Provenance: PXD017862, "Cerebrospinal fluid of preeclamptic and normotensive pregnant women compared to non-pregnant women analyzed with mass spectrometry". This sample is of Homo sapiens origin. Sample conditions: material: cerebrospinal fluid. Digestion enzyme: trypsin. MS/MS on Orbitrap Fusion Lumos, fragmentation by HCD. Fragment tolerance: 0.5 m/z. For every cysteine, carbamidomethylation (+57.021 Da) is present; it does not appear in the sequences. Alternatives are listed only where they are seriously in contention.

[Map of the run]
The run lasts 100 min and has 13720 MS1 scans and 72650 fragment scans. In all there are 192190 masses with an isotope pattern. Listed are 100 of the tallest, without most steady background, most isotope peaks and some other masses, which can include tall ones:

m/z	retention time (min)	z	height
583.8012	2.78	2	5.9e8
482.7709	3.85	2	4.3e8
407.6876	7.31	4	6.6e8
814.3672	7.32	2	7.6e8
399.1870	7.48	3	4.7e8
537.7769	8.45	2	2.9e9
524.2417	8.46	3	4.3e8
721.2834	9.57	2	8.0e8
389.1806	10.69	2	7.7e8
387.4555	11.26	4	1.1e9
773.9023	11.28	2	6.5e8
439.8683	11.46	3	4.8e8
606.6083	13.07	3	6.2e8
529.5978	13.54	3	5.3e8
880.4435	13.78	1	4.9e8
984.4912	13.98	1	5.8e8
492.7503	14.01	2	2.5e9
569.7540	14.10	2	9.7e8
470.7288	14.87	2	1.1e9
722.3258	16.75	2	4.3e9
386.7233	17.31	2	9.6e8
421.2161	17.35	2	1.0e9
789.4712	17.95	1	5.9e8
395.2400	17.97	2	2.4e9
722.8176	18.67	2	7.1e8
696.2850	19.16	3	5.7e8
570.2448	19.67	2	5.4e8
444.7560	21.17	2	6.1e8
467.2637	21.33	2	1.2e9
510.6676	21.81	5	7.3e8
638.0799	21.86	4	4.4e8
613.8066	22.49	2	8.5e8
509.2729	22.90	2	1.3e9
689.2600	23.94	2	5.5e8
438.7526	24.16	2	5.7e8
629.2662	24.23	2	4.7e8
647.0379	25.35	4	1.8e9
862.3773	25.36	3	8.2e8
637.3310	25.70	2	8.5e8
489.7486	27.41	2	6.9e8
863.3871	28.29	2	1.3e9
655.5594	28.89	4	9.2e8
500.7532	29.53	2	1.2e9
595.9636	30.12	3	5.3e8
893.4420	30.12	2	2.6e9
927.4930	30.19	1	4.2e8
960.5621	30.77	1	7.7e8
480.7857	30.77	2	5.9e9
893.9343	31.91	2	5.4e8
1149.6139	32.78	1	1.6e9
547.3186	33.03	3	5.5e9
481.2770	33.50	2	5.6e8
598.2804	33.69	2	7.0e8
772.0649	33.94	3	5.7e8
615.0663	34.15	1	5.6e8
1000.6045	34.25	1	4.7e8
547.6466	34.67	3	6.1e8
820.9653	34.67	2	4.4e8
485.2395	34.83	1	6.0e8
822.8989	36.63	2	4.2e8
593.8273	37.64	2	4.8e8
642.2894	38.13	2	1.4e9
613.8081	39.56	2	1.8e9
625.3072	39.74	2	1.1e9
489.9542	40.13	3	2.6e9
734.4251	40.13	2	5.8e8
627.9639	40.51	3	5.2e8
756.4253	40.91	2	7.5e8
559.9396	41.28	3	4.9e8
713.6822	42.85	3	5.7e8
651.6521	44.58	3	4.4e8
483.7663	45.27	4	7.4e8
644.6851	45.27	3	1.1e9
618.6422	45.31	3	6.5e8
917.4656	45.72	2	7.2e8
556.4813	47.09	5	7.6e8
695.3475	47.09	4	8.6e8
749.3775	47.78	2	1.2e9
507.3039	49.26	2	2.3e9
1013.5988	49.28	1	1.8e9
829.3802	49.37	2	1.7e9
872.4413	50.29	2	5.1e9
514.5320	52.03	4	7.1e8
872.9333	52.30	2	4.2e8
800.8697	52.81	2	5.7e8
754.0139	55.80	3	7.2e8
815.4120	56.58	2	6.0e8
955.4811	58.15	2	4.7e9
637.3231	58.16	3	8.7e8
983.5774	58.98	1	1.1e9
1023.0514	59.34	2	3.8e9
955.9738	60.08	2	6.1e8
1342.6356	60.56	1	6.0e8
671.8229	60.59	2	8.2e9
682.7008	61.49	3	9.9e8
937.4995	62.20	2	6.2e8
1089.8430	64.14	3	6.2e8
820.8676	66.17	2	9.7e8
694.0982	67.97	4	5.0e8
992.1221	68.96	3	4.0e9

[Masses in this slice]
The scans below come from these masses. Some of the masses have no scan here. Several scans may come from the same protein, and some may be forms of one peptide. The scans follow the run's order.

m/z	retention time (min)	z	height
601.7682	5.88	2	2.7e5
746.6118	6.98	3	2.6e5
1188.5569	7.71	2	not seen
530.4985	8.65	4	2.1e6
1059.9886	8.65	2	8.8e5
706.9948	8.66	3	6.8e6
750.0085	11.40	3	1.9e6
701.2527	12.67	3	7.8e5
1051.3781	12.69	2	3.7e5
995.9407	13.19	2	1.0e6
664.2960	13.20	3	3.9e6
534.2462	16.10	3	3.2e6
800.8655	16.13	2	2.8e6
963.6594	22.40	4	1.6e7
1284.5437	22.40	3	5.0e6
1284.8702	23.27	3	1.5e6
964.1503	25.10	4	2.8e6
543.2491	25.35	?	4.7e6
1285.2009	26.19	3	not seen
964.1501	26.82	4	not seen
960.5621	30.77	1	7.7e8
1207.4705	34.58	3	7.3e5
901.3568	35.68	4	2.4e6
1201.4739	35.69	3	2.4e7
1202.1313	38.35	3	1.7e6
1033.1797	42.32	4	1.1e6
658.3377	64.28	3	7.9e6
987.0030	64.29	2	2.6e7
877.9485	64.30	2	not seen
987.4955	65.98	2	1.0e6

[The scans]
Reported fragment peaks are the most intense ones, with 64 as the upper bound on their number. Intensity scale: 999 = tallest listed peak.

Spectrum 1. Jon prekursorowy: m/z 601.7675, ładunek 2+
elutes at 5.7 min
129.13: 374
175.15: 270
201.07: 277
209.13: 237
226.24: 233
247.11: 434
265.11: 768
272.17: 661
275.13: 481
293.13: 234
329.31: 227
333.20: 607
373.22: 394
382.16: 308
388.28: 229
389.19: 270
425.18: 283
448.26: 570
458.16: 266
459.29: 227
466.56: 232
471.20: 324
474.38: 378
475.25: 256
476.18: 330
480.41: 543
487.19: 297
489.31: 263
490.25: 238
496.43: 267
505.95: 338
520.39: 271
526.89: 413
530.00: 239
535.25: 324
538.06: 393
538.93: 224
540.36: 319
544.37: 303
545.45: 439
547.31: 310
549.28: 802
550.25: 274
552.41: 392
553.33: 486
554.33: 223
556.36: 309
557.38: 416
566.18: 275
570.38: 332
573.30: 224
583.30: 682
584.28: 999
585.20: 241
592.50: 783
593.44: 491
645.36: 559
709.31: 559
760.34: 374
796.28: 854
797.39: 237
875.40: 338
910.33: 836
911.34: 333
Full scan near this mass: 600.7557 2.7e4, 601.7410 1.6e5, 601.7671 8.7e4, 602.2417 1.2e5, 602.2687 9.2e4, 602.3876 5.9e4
Peak assignments:
175.15,y1
272.17,y2
373.22,y3
474.38,y4
645.36,y6
760.34,y7
875.40,y8
209.13,b2-H2O
425.18,b4-H2O
592.50,parent-H2O^2
Possible sequences: {"EPTDDGNTTPR": "99%"}
Protein: SPARC-like protein 1 (SPARCL1, Q14515)

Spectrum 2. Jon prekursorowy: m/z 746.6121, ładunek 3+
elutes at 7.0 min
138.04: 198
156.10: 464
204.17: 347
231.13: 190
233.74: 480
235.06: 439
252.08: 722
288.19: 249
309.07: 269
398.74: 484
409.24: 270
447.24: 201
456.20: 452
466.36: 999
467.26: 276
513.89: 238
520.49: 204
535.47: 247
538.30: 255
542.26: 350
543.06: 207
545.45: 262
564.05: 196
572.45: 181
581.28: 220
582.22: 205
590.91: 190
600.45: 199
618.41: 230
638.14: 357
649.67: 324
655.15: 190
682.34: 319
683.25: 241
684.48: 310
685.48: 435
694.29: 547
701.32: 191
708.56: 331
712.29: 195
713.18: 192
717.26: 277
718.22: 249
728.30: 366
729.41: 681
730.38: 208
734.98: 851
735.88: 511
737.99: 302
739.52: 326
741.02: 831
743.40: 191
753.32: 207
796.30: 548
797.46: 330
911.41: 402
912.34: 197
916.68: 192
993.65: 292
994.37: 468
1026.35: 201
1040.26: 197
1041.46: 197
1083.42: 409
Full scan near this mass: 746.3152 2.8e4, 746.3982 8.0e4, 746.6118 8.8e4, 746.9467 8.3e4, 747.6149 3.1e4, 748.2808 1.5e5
Peak assignments:
156.10,y1
409.24,y3
466.36,y4
233.74,y4^2
581.28,y5
682.34,y6
739.52,y7
796.30,y8
398.74,y8^2
911.41,y9
456.20,y9^2
1026.35,y10
513.89,y10^2
1083.42,y11
542.26,y11^2
743.40,y15^2
708.56,y21^3
252.08,b2
309.07,b3
753.32,b7
1040.26,b10
138.04,y1-H2O
590.91,y12-H2O^2
235.06,b2-NH3
467.26,y4 iso1
797.46,y8 iso1
912.34,y9 iso1
Possible sequences: {"NHGVDDDGDDDGDDGGTDGPRH": "99%"}
Protein: SPARC-like protein 1 (SPARCL1, Q14515)

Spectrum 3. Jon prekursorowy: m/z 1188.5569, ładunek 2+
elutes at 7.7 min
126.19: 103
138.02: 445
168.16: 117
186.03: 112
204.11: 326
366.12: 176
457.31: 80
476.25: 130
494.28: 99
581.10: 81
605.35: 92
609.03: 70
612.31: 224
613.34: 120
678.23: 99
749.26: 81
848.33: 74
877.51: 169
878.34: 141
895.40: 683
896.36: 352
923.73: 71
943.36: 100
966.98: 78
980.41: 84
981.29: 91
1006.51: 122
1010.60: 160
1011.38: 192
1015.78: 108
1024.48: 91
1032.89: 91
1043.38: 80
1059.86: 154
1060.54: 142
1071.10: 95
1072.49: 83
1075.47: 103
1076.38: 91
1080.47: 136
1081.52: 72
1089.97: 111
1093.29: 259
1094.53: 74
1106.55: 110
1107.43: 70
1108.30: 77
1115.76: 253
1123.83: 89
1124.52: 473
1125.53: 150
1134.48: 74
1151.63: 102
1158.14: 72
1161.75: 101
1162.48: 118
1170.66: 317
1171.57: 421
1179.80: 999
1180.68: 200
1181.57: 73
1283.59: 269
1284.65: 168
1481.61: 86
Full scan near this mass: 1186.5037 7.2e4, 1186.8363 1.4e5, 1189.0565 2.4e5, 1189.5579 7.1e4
Peak assignments:
612.31,y5
895.40,y8
1024.48,y9
1125.53,y10
1283.59,y12
1010.60,y18^2
1124.52,y20^2
494.28,b4
980.41,b8
1481.61,b13
457.31,y4-H2O
1006.51,y9-H2O
476.25,b4-H2O
605.35,b5-H2O
848.33,b7-H2O
1075.47,b9-H2O
877.51,y16^2 or y8-H2O
1179.80,parent-H2O^2
613.34,y5 iso1
896.36,y8 iso1
1284.65,y12 iso1
Possible sequences: {"EKVHENENIGTTEPGEHQEAK": "99%"}
Protein: SPARC-like protein 1 (SPARCL1, Q14515)

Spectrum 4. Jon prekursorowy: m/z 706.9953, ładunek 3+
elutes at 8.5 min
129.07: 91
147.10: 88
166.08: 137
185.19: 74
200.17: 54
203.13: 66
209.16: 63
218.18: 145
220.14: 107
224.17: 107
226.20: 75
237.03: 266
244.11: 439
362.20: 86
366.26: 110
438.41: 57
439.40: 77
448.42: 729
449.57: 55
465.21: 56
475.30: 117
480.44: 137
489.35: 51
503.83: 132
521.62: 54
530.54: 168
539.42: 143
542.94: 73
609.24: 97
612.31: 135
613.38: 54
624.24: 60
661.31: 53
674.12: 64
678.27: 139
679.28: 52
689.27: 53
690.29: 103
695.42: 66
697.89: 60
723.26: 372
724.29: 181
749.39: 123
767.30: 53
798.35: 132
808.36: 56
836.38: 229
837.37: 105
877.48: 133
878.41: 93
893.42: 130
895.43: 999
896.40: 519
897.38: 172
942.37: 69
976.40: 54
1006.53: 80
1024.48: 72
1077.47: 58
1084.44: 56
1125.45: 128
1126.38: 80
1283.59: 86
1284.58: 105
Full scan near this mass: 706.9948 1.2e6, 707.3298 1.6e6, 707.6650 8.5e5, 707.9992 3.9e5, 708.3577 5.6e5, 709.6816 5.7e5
Relative to scan 3, this peptide measures about 257.14 Da lighter. Shared peaks include that scan's y5, y8, y9, y10 and y12. Moved by the same mass: that scan's b4 to 237.03 (b2 here), b8 to 723.26 (b6 here).
Peak assignments:
147.10,y1
218.18,y2
475.30,y4
612.31,y5
798.35,y7
895.43,y8
448.42,y8^2
1024.48,y9
1125.45,y10
1283.59,y12
237.03,b2
366.26,b3
609.24,b5
723.26,b6
362.20,b6^2
836.38,b7
893.42,b8
661.31,b12^2
129.07,y1-H2O
200.17,y2-H2O
503.83,y9-H2O^2
220.14,b2-NH3
976.40,b9-H2O
1077.47,b10-H2O
539.42,b10-H2O^2
209.16,a2
808.36,a7
877.48,y16^2 or y8-H2O
613.38,y5 iso1
837.37,b7 iso1
896.40,y8 iso1
1126.38,y10 iso1
Possible sequences: {"VHENENIGTTEPGEHQEAK": "99%"}
Protein: SPARC-like protein 1 (SPARCL1, Q14515)

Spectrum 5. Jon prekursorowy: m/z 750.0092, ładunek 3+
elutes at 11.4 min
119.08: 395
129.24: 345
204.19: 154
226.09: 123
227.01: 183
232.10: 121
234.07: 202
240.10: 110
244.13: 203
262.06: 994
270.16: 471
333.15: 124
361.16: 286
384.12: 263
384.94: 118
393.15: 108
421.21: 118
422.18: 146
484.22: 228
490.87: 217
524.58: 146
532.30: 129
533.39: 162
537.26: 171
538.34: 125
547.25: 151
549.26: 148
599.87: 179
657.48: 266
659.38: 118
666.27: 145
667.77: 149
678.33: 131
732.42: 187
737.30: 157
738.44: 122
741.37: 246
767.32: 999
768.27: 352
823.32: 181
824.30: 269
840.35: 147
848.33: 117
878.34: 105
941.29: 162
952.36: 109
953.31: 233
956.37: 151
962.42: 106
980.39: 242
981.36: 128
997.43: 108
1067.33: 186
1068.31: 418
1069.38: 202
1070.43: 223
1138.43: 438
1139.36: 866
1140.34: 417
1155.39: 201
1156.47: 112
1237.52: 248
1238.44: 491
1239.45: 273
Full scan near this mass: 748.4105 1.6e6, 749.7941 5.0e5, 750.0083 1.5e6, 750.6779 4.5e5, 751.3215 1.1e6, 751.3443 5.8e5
Against scan 3, the neutral mass is about 128.09 Da lighter. Shared peaks include that scan's b8. Shifted by that mass: scan 3's y5 to 484.22 (y4 here), y8 to 767.32 (y7 here), y10 to 997.43 (y9 here), y12 to 1155.39 (y11 here).
Peak assignments:
484.22,y4
767.32,y7
997.43,y9
1155.39,y11
737.30,b6
980.39,b8
490.87,b8^2
547.25,b9^2
741.37,b13^2
240.10,b2-H2O
848.33,b7-H2O
962.42,b8-H2O
667.77,b12-H2O^2
732.42,b13-H2O^2
878.34,y8-H2O or y16^2
768.27,y7 iso1
981.36,b8 iso1
1156.47,y11 iso1
Possible sequences: {"EKVHENENIGTTEPGEHQEA": "90%"}
Protein: SPARC-like protein 1 (SPARCL1, Q14515)

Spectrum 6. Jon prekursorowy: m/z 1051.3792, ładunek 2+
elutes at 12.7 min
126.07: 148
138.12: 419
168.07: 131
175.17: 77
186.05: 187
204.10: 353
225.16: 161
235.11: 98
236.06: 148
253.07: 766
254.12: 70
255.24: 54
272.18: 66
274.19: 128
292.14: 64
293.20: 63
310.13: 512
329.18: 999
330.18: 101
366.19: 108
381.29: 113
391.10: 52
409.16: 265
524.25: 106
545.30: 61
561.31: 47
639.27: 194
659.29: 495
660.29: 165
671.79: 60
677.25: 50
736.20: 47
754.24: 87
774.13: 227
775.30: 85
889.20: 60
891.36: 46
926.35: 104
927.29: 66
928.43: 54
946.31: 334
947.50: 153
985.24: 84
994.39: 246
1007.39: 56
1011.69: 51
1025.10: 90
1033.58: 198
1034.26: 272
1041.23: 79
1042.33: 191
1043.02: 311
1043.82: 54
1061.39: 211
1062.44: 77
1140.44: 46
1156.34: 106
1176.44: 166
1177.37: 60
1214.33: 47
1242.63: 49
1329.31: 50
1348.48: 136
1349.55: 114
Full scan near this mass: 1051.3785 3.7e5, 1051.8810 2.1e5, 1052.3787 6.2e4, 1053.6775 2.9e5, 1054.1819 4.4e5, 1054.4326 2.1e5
Peak assignments:
175.17,y1
272.18,y2
329.18,y3
545.30,y5
659.29,y7
889.20,y9
946.31,y10
1061.39,y11
1176.44,y12
1348.48,y14
253.07,b2
310.13,b3
409.16,b4
524.25,b5
639.27,b6
754.24,b7
926.35,b9
1041.23,b10
1156.34,b11
235.11,b2-H2O
236.06,b2-NH3
292.14,b3-H2O
391.10,b4-H2O
736.20,b7-H2O
225.16,a2
1042.33,parent-H2O^2
660.29,y7 iso1
927.29,b9 iso1
947.50,y10 iso1
1062.44,y11 iso1
1177.37,y12 iso1
1349.55,y14 iso1
Possible sequences: {"N(deam)HGVDDDGDDDGDDGGTDGPR": "95%"}
Protein: SPARC-like protein 1 (SPARCL1, Q14515)

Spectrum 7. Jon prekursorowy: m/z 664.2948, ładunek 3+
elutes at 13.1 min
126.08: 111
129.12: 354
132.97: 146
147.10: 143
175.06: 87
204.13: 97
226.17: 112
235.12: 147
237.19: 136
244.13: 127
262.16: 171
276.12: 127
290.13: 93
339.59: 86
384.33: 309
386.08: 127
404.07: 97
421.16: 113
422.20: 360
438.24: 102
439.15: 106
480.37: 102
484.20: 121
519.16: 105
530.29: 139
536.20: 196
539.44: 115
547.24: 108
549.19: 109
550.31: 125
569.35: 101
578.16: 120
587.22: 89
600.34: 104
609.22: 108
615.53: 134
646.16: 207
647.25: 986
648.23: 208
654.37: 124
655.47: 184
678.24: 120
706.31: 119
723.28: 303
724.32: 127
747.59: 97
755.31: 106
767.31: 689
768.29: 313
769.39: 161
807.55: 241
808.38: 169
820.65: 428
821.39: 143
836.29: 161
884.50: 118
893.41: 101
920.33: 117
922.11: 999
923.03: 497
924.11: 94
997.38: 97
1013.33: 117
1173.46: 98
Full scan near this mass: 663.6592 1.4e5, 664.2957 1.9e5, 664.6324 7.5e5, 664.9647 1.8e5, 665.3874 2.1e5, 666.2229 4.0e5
Against scan 4, this peptide measures about 128.10 Da lighter. The peaks in common include that scan's b2, b5, b6, b7 and b8. Moved by the same mass, divided by the ion's charge: that scan's y5 to 484.20 (y4 here), y8 to 767.31 (y7 here), y8^2 to 384.33 (y7^2 here), y10 to 997.38 (y9 here).
Peak assignments:
484.20,y4
767.31,y7
384.33,y7^2
997.38,y9
578.16,y11^2
237.19,b2
480.37,b4
609.22,b5
723.28,b6
836.29,b7
893.41,b8
706.31,b6-NH3
539.44,b10-H2O^2
724.32,b6 iso1
768.29,y7 iso1
Possible sequences: {"VHENENIGTTEPGEHQEA": "99%"}
Protein: SPARC-like protein 1 (SPARCL1, Q14515)

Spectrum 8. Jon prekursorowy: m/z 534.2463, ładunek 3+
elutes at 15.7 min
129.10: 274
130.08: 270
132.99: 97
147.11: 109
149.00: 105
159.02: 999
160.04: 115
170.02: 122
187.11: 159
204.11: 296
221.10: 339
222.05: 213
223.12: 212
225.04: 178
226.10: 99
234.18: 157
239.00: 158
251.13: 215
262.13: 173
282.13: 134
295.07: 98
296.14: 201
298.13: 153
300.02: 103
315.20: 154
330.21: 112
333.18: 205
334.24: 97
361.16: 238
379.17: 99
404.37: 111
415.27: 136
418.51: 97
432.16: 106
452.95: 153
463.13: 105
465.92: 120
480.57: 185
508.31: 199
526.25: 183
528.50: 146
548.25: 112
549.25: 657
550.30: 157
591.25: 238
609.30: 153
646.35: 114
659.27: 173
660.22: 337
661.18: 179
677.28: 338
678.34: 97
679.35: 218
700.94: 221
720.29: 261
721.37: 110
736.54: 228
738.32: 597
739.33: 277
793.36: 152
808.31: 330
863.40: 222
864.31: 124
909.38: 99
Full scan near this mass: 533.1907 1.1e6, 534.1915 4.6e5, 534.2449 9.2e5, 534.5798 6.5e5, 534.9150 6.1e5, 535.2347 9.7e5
Peak assignments:
147.11,y1
204.11,y2
333.18,y3
549.25,y5
677.28,y6
863.40,y7
432.16,y7^2
251.13,b2
379.17,b3
508.31,b4
609.30,b5
738.32,b6
129.10,y1-H2O
187.11,y2-NH3
315.20,y3-H2O
591.25,b5-H2O
720.29,b6-H2O
528.50,parent-H2O^3
159.02,immonium W
550.30,y5 iso1
678.34,y6 iso1
721.37,b6-H2O iso1
739.33,b6 iso1
864.31,y7 iso1
Possible sequences: {"HIQETEWQSQ(deam)EGK": "90%", "HIQETEWQ(deam)SQEGK": "5%"}
The fragments leave the site open.
Protein: SPARC-like protein 1 (SPARCL1, Q14515)

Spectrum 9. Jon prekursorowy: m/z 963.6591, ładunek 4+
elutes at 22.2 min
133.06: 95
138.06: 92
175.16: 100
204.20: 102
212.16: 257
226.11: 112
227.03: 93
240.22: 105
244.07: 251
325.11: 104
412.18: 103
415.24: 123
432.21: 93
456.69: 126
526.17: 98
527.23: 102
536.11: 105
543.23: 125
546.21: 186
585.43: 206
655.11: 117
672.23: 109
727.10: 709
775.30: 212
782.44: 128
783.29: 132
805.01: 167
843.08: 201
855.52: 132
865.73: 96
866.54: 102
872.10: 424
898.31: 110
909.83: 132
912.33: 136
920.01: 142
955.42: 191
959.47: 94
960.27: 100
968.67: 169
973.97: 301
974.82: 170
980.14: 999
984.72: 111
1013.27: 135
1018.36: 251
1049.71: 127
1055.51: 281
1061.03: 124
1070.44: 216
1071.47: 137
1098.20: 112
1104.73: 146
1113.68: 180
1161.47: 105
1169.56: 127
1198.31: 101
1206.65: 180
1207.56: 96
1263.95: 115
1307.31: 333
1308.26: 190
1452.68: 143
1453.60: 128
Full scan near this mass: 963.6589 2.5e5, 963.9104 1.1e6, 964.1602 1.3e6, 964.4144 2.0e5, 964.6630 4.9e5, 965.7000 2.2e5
Peak assignments:
175.16,y1
432.21,y3
546.21,y4
775.30,y6
912.33,y7
456.69,y7^2
1070.44,y9
1169.56,y10
585.43,y10^2
1452.68,y13
727.10,y13^2
855.52,y15^2
920.01,y16^2
984.72,y17^2
1113.68,y19^2
1206.65,y21^2
1307.31,y23^2
872.10,y23^3
980.14,y26^3
1018.36,y27^3
1061.03,y28^3
244.07,b2
415.24,b4
543.23,b5
672.23,b6
973.97,y26-H2O^3
226.11,b2-H2O
526.17,b5-NH3
783.29,b7-NH3
898.31,b8-NH3
959.47,parent-H2O^4
1071.47,y9 iso1
1453.60,y13 iso1
Possible sequences: {"DQGNQEQDPNISNGEEEEEKEPGEVGTHNDNQER": "99%"}
Protein: SPARC-like protein 1 (SPARCL1, Q14515)

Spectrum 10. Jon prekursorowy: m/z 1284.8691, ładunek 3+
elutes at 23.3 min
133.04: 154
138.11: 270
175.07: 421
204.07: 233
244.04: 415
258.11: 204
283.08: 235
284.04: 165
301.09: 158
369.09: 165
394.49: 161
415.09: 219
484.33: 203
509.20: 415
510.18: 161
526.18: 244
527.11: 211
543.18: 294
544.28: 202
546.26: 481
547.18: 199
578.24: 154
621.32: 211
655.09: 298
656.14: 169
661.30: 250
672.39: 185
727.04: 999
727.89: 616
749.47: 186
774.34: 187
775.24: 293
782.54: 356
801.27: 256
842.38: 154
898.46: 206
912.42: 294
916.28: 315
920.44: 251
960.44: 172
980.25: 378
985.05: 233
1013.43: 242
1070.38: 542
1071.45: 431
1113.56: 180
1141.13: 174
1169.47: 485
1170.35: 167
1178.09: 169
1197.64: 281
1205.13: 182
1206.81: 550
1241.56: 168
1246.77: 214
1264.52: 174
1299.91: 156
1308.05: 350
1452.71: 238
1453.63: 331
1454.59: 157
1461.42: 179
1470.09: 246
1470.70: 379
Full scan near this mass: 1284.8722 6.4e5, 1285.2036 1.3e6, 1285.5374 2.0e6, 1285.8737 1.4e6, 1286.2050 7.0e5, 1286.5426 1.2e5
Compared with scan 9, this peptide measures about 0.98 Da heavier. The peaks in common include scan 9's y6, y7, y9, y10, y13, y13^2, y19^2 and y21^2.
Peak assignments:
175.07,y1
546.26,y4
661.30,y5
775.24,y6
912.42,y7
1013.43,y8
1070.38,y9
1169.47,y10
1452.71,y13
727.04,y13^2
1113.56,y19^2
1178.09,y20^2
1206.81,y21^2
1246.77,y33^3
244.04,b2
301.09,b3
415.09,b4
801.27,b7
916.28,b8
1197.64,y21-H2O^2
283.08,b3-H2O
526.18,b5-H2O
655.09,b6-H2O
547.18,y4 iso1
1071.45,y9 iso1
1170.35,y10 iso1
Possible sequences: {"DQGNQ(deam)EQDPNISNGEEEEEKEPGEVGTHNDNQER": "55%", "DQGNQEQ(deam)DPNISNGEEEEEKEPGEVGTHNDNQER": "30%"}
The fragments leave the site open.
Protein: SPARC-like protein 1 (SPARCL1, Q14515)

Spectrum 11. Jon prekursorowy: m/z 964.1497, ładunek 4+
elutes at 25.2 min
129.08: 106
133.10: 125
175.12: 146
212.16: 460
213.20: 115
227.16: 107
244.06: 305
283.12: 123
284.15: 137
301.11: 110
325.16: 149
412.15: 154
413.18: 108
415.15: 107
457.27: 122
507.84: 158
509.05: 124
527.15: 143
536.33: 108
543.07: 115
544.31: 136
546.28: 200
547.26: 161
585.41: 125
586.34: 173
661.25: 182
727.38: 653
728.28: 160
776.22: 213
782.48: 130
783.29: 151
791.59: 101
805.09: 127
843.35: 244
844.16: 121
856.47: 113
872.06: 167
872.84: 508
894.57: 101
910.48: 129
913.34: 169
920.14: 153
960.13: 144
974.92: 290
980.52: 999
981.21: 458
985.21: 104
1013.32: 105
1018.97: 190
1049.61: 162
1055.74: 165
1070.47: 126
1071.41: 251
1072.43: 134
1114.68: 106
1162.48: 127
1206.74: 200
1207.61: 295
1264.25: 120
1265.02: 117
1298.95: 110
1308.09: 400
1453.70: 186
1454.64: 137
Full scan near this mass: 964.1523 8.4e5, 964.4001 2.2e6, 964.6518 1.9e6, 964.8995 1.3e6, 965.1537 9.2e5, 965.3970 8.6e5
Compared with scan 9, this peptide measures about 1.96 Da heavier. Shared peaks include that scan's b2, b4, b5, y1, y4, y13^2, y17^2 and y26^3.
Peak assignments:
175.12,y1
546.28,y4
661.25,y5
776.22,y6
913.34,y7
457.27,y7^2
507.84,y8^2
1071.41,y9
536.33,y9^2
1453.70,y13
727.38,y13^2
985.21,y17^2
1049.61,y18^2
843.35,y22^3
1308.09,y23^2
872.84,y23^3
980.52,y26^3
1018.97,y27^3
244.06,b2
301.11,b3
415.15,b4
543.07,b5
283.12,b3-H2O
284.15,b3-NH3
783.29,b7-NH3
1454.64,y13 iso1
Possible sequences: {"DQGNQEQDPNISN(deam)GEEEEEKEPGEVGTHN(deam)DNQER": "50%", "DQGNQEQDPNISN(deam)GEEEEEKEPGEVGTHNDNQ(deam)ER": "5%"}
The fragments leave the site open.
Protein: SPARC-like protein 1 (SPARCL1, Q14515), if the peptide is right

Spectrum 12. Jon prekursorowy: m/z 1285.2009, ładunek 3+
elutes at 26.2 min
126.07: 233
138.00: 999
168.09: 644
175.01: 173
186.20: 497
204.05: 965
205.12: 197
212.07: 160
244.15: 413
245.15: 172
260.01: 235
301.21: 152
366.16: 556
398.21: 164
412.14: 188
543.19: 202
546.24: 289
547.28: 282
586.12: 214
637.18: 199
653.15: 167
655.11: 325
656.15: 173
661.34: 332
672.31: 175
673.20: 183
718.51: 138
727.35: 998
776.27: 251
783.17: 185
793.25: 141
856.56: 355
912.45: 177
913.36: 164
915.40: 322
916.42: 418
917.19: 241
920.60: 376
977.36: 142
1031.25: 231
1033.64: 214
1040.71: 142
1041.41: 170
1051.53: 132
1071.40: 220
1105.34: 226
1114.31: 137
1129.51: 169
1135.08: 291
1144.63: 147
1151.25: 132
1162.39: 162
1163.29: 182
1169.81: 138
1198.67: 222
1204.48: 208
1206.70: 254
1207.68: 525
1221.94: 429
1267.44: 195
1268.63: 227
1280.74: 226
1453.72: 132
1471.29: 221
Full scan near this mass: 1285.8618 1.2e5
Peak assignments:
175.01,y1
546.24,y4
661.34,y5
776.27,y6
1071.40,y9
1453.72,y13
727.35,y13^2
920.60,y16^2
1114.31,y19^2
244.15,b2
301.21,b3
543.19,b5
672.31,b6
915.40,b8
1040.71,y18-H2O^2
398.21,b4-NH3
1268.63,b23-H2O^2
Possible sequences: {"DQGNQEQDPNISNGEEEEEKEPGEVGTHN(deam)DNQER with an M+1 precursor": "45%", "DQGNQEQDPNISN(deam)GEEEEEKEPGEVGTHN(deam)DNQER": "15%", "DQGNQEQ(deam)DPNISNGEEEEEKEPGEVGTHN(deam)DNQER": "5%"}
Protein: SPARC-like protein 1 (SPARCL1, Q14515), if the peptide is right

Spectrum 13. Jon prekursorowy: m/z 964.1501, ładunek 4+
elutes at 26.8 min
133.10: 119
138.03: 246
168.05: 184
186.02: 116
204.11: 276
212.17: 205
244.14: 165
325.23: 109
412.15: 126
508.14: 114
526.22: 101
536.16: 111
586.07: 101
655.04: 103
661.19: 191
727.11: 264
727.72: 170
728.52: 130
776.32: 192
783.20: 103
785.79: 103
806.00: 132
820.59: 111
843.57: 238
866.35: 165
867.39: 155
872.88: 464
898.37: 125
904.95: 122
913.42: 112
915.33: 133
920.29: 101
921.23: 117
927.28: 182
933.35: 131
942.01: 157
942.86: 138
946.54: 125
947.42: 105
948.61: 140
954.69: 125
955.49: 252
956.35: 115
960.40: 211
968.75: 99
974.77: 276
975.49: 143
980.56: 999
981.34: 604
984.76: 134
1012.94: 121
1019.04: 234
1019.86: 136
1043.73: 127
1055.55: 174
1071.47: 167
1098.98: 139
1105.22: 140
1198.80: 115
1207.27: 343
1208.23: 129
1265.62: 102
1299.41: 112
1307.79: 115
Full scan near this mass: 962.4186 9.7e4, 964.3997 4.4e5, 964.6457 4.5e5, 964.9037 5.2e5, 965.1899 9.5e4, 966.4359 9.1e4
Peak assignments:
661.19,y5
776.32,y6
913.42,y7
1071.47,y9
586.07,y10^2
1207.27,y21^2
843.57,y22^3
980.56,y26^3
1019.04,y27^3
244.14,b2
915.33,b8
526.22,b5-NH3
898.37,b8-NH3
Possible sequences: {"DQGNQEQDPNISN(deam)GEEEEEKEPGEVGTHN(deam)DNQER": "45%", "DQGNQEQDPN(deam)ISNGEEEEEKEPGEVGTHN(deam)DNQER": "5%", "DQGNQEQDPNISN(deam)GEEEEEKEPGEVGTHNDNQ(deam)ER": "5%"}
The fragments leave the site open.
Protein: SPARC-like protein 1 (SPARCL1, Q14515), if the peptide is right

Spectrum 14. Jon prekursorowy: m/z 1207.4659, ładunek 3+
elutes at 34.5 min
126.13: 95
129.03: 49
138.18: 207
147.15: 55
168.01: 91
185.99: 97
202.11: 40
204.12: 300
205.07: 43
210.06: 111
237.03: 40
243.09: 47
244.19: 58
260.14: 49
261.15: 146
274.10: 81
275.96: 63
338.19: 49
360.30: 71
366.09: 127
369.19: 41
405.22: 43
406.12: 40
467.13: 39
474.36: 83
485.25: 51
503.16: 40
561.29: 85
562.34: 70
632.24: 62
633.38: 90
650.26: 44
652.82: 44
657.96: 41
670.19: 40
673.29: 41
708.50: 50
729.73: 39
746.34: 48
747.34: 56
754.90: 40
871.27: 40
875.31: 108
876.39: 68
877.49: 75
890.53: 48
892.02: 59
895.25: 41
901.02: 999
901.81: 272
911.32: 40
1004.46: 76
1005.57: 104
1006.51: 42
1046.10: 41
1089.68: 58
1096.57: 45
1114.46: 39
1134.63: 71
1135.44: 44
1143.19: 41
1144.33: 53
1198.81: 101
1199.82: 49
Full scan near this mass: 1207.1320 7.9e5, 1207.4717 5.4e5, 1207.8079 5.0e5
Peak assignments:
147.15,y1
261.15,y2
360.30,y3
474.36,y4
561.29,y5
747.34,y7
1005.57,y9
1134.63,y10
633.38,y11^2
275.96,b2
405.22,b3
911.32,b7
1096.57,b9
243.09,y2-H2O
244.19,y2-NH3
1006.51,y9 iso1
1135.44,y10 iso1
Possible sequences: {"M(ox)QEDEFDQGNQEQEDNSNAEMEEEN(deam)ASNVNK with an M+1 precursor": "75%"}
Protein: SPARC-like protein 1 (SPARCL1, Q14515), if the peptide is right

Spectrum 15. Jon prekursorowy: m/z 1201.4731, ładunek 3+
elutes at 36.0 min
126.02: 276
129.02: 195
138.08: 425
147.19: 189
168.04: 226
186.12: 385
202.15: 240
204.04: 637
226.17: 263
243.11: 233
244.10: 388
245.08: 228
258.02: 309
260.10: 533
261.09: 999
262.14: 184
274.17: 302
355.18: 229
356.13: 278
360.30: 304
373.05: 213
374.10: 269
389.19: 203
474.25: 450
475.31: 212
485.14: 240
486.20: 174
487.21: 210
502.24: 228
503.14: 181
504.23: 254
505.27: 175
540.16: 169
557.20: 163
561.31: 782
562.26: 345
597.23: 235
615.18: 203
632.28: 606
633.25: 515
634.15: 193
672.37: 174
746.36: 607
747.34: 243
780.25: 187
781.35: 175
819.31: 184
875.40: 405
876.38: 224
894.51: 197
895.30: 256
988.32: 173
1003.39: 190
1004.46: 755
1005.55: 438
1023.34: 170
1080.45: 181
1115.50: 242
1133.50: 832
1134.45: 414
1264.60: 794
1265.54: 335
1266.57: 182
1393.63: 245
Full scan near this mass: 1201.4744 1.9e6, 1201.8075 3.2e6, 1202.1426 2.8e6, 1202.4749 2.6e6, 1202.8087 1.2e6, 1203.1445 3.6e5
Peak assignments:
147.19,y1
261.09,y2
360.30,y3
474.25,y4
561.31,y5
632.28,y6
746.36,y7
875.40,y8
1004.46,y9
1133.50,y10
1264.60,y11
1393.63,y12
260.10,b2
389.19,b3
504.23,b4
780.25,b6
895.30,b7
1023.34,b8
1080.45,b9
129.02,y1-H2O
1115.50,y10-H2O
1003.39,y18-H2O^2
487.21,b4-NH3
615.18,b5-H2O
243.11,b2-NH3 or y2-H2O
562.26,y5 iso1
747.34,y7 iso1
876.38,y8 iso1
1005.55,y9 iso1
1134.45,y10 iso1
1265.54,y11 iso1
Possible sequences: {"MQEDEFDQGNQEQEDNSNAEMEEENASNVNK": "99%"}
Protein: SPARC-like protein 1 (SPARCL1, Q14515)

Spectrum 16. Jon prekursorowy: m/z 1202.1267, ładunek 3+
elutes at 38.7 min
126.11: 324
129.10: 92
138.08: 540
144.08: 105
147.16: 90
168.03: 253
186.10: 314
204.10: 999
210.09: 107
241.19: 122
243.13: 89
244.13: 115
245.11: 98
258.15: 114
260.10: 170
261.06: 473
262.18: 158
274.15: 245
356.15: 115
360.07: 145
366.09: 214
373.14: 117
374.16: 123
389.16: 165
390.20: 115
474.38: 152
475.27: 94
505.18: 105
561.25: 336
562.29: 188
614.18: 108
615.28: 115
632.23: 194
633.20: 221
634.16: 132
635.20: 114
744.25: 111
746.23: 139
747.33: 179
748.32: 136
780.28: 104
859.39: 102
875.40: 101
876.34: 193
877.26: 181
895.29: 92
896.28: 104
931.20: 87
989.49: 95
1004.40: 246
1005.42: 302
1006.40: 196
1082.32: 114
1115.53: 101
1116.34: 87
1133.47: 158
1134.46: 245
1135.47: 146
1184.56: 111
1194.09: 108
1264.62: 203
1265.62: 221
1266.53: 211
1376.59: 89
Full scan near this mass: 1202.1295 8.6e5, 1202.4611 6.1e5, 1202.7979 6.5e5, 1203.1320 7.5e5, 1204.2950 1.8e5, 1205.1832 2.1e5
Peak assignments:
147.16,y1
261.06,y2
360.07,y3
474.38,y4
561.25,y5
632.23,y6
747.33,y7
374.16,y7^2
876.34,y8
1005.42,y9
1134.46,y10
1265.62,y11
260.10,b2
389.16,b3
633.20,b5
780.28,b6
895.29,b7
129.10,y1-H2O
244.13,y2-NH3
615.28,y6-NH3
859.39,y8-NH3
243.13,y2-H2O or b2-NH3
1006.40,y9 iso1
1135.47,y10 iso1
1266.53,y11 iso1
Possible sequences: {"MQEDEFDQGNQEQ(deam)EDNSNAEMEEEN(deam)ASNVNK": "10%", "MQEDEFDQGNQ(deam)EQEDNSNAEMEEEN(deam)ASNVNK": "5%", "MQEDEFDQGNQEQEDNSN(deam)AEMEEEN(deam)ASNVNK": "5%", "MQEDEFDQGNQEQEDN(deam)SNAEMEEEN(deam)ASNVNK": "5%"}
The fragments leave the site open.
Protein: SPARC-like protein 1 (SPARCL1, Q14515), if the peptide is right

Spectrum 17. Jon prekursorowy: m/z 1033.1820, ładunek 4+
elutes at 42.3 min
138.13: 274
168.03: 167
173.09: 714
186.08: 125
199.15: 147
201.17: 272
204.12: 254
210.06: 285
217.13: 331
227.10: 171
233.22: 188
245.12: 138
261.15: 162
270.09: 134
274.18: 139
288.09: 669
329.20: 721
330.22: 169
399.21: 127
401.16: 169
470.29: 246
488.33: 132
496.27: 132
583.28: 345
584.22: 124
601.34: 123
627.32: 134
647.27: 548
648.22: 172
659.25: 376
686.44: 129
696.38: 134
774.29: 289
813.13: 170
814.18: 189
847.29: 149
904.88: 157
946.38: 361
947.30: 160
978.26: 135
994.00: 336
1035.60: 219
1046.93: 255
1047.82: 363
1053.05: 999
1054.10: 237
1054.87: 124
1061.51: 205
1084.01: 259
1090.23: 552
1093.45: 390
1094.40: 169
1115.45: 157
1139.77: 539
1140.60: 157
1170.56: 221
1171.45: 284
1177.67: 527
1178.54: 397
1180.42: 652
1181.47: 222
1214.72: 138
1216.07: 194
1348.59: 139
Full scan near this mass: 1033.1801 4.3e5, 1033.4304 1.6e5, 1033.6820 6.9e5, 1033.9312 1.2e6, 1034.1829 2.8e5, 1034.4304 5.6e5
Peak assignments:
329.20,y3
659.25,y7
774.29,y8
946.38,y10
1061.51,y11
1348.59,y14
994.00,y20^2
1177.67,y23^2
1214.72,y35^3
201.17,b2
288.09,b3
601.34,b6
270.09,b3-H2O
399.21,b4-H2O
470.29,b5-H2O
583.28,b6-H2O
696.38,b7-H2O
173.09,a2
947.30,y10 iso1
Possible sequences: {"TVSEALLMEPTDDGNTTPRNHGVDDDGDDDGDDGGTDGPR with an M+1 precursor": "80%"}
Protein: SPARC-like protein 1 (SPARCL1, Q14515), if the peptide is right

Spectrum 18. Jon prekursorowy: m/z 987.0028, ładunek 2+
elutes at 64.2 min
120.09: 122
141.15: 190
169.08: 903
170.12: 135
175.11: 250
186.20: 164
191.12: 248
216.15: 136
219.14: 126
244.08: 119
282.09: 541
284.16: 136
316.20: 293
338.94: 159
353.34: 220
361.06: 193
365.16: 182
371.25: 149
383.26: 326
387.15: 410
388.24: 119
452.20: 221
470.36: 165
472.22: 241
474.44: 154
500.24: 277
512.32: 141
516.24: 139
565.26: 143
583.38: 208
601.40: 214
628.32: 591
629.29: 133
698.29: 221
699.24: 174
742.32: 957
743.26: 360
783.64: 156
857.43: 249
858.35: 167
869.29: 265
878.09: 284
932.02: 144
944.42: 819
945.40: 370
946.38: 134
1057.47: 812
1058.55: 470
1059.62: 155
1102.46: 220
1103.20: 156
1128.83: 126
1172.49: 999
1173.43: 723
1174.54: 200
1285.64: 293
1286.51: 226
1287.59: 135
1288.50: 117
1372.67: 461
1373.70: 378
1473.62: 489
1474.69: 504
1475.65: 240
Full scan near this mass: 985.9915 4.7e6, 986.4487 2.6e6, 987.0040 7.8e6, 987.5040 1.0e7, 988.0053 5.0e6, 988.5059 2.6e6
Peak assignments:
175.11,y1
361.06,y3
628.32,y6
742.32,y7
857.43,y8
944.42,y9
1057.47,y10
1172.49,y11
1285.64,y12
1372.67,y13
1473.62,y14
878.09,y17^2
219.14,b2
316.20,b3
387.15,b4
500.24,b5
601.40,b6
583.38,b6-H2O
191.12,a2
472.22,a5
120.09,immonium F
388.24,b4 iso1
629.29,y6 iso1
743.26,y7 iso1
858.35,y8 iso1
945.40,y9 iso1
1058.55,y10 iso1
1173.43,y11 iso1
1286.51,y12 iso1
1373.70,y13 iso1
1474.69,y14 iso1
Possible sequences: {"AFPALTSLDLSDNPGLGER": "99%"}
Protein: Monocyte differentiation antigen CD14 (CD14, P08571)

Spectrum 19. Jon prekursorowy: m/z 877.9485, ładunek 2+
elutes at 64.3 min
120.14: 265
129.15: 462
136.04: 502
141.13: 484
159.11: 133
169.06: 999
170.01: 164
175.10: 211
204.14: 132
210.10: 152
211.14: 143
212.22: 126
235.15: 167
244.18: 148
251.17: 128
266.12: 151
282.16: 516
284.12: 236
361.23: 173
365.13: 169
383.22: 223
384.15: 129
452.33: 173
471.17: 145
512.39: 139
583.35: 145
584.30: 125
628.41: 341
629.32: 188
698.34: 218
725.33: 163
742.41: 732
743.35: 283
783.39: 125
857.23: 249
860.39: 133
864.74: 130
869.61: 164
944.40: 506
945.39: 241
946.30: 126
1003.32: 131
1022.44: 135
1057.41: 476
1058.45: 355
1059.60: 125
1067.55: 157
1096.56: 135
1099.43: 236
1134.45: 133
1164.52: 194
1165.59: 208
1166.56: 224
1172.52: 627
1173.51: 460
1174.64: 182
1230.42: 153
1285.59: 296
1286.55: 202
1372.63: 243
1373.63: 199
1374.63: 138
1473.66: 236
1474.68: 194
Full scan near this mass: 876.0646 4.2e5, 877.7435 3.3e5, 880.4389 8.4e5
Compared with scan 18, the neutral mass is about 218.11 Da lighter. Recurring here: that scan's y7, y8, y9, y10, y11, y12, y13 and y14. Shifted by that mass: that scan's b4 to 169.06 (b2 here), b5 to 282.16 (b3 here), b6 to 383.22 (b4 here).
Peak assignments:
175.10,y1
361.23,y3
628.41,y6
742.41,y7
857.23,y8
944.40,y9
1057.41,y10
1172.52,y11
1285.59,y12
1372.63,y13
1473.66,y14
169.06,b2
282.16,b3
383.22,b4
583.35,b6
698.34,b7
725.33,y7-NH3
365.13,b4-H2O
452.33,b5-H2O
141.13,a2
783.39,a8
743.35,y7 iso1
945.39,y9 iso1
1058.45,y10 iso1
1173.51,y11 iso1
1286.55,y12 iso1
1373.63,y13 iso1
1474.68,y14 iso1
Possible sequences: {"PALTSLDLSDNPGLGER": "99%"}
Protein: Monocyte differentiation antigen CD14 (CD14, P08571)

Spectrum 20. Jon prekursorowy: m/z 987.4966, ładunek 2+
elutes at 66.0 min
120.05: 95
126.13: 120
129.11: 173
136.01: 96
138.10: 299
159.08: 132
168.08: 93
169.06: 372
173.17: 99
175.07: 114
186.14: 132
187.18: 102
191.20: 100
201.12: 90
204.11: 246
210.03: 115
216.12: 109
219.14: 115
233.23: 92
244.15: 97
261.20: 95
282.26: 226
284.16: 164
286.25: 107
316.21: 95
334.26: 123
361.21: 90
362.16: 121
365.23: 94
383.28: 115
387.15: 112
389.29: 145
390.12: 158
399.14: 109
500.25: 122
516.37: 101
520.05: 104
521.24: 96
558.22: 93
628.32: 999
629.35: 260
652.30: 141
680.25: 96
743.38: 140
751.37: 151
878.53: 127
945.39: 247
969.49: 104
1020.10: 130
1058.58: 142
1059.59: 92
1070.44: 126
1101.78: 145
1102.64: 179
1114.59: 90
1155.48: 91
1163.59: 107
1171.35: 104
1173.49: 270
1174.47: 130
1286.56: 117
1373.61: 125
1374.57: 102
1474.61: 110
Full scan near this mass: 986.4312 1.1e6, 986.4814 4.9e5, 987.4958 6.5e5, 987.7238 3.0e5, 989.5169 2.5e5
Against scan 18, this peptide measures about 0.99 Da heavier. Shared peaks include scan 18's b2, b3, b4, b5, y1, y3, y6 and y17^2.
Peak assignments:
175.07,y1
361.21,y3
628.32,y6
743.38,y7
945.39,y9
1058.58,y10
1173.49,y11
1286.56,y12
1373.61,y13
1474.61,y14
878.53,y17^2
219.14,b2
316.21,b3
387.15,b4
500.25,b5
1155.48,y11-H2O
201.12,b2-H2O
191.20,a2
120.05,immonium F
629.35,y6 iso1
1059.59,y10 iso1
1174.47,y11 iso1
1374.57,y13 iso1
Possible sequences: {"AFPALTSLDLSDN(deam)PGLGER": "95%"}
Protein: Monocyte differentiation antigen CD14 (CD14, P08571)

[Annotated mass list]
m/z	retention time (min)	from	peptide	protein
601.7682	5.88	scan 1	EPTDDGNTTPR	SPARCL1
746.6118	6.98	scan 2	NHGVDDDGDDDGDDGGTDGPRH	SPARCL1
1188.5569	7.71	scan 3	EKVHENENIGTTEPGEHQEAK	SPARCL1
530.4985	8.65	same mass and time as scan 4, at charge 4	VHENENIGTTEPGEHQEAK	SPARCL1
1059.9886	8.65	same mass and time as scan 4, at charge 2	VHENENIGTTEPGEHQEAK	SPARCL1
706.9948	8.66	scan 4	VHENENIGTTEPGEHQEAK	SPARCL1
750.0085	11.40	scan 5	EKVHENENIGTTEPGEHQEA	SPARCL1
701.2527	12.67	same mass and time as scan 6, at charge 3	N(deam)HGVDDDGDDDGDDGGTDGPR	SPARCL1
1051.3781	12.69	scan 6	N(deam)HGVDDDGDDDGDDGGTDGPR	SPARCL1
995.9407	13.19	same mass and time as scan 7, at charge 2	VHENENIGTTEPGEHQEA	SPARCL1
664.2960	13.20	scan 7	VHENENIGTTEPGEHQEA	SPARCL1
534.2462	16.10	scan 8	HIQETEWQSQ(deam)EGK (site uncertain)	SPARCL1
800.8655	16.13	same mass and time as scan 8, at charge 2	HIQETEWQSQ(deam)EGK (site uncertain)	SPARCL1
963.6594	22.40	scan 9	DQGNQEQDPNISNGEEEEEKEPGEVGTHNDNQER	SPARCL1
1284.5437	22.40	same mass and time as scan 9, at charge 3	DQGNQEQDPNISNGEEEEEKEPGEVGTHNDNQER	SPARCL1
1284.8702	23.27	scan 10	DQGNQ(deam)EQDPNISNGEEEEEKEPGEVGTHNDNQER (site uncertain)	SPARCL1
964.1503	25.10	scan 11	DQGNQEQDPNISN(deam)GEEEEEKEPGEVGTHN(deam)DNQER (uncertain)	SPARCL1, if the peptide is right
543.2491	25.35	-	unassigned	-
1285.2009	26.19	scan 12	DQGNQEQDPNISNGEEEEEKEPGEVGTHN(deam)DNQER with an M+1 precursor (only a guess)	SPARCL1, if the peptide is right
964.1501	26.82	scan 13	DQGNQEQDPNISN(deam)GEEEEEKEPGEVGTHN(deam)DNQER (only a guess)	SPARCL1, if the peptide is right
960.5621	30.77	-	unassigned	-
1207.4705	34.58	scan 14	M(ox)QEDEFDQGNQEQEDNSNAEMEEEN(deam)ASNVNK with an M+1 precursor (uncertain)	SPARCL1, if the peptide is right
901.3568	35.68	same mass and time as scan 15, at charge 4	MQEDEFDQGNQEQEDNSNAEMEEENASNVNK	SPARCL1
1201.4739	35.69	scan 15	MQEDEFDQGNQEQEDNSNAEMEEENASNVNK	SPARCL1
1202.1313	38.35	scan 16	MQEDEFDQGNQEQ(deam)EDNSNAEMEEEN(deam)ASNVNK (only a guess)	SPARCL1, if the peptide is right
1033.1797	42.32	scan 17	TVSEALLMEPTDDGNTTPRNHGVDDDGDDDGDDGGTDGPR with an M+1 precursor (uncertain)	SPARCL1, if the peptide is right
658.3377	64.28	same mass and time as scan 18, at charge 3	AFPALTSLDLSDNPGLGER	CD14
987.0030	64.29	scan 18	AFPALTSLDLSDNPGLGER	CD14
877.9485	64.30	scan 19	PALTSLDLSDNPGLGER	CD14
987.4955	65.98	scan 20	AFPALTSLDLSDN(deam)PGLGER	CD14

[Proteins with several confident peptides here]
- Scans 1, 2, 3, 4, 5, 6, 7, 8, 9, 10 and 15: 10 peptides of SPARC-like protein 1 (SPARCL1, Q14515). These scans cover residues 187-220, 256-299, 323-355 and 388-408 of its 664 residues. Scans 11, 12, 13, 14, 16 and 17 may belong here too.
- Scans 18, 19 and 20: 2 peptides of Monocyte differentiation antigen CD14 (CD14, P08571). These scans cover residues 192-210 of its 375 residues.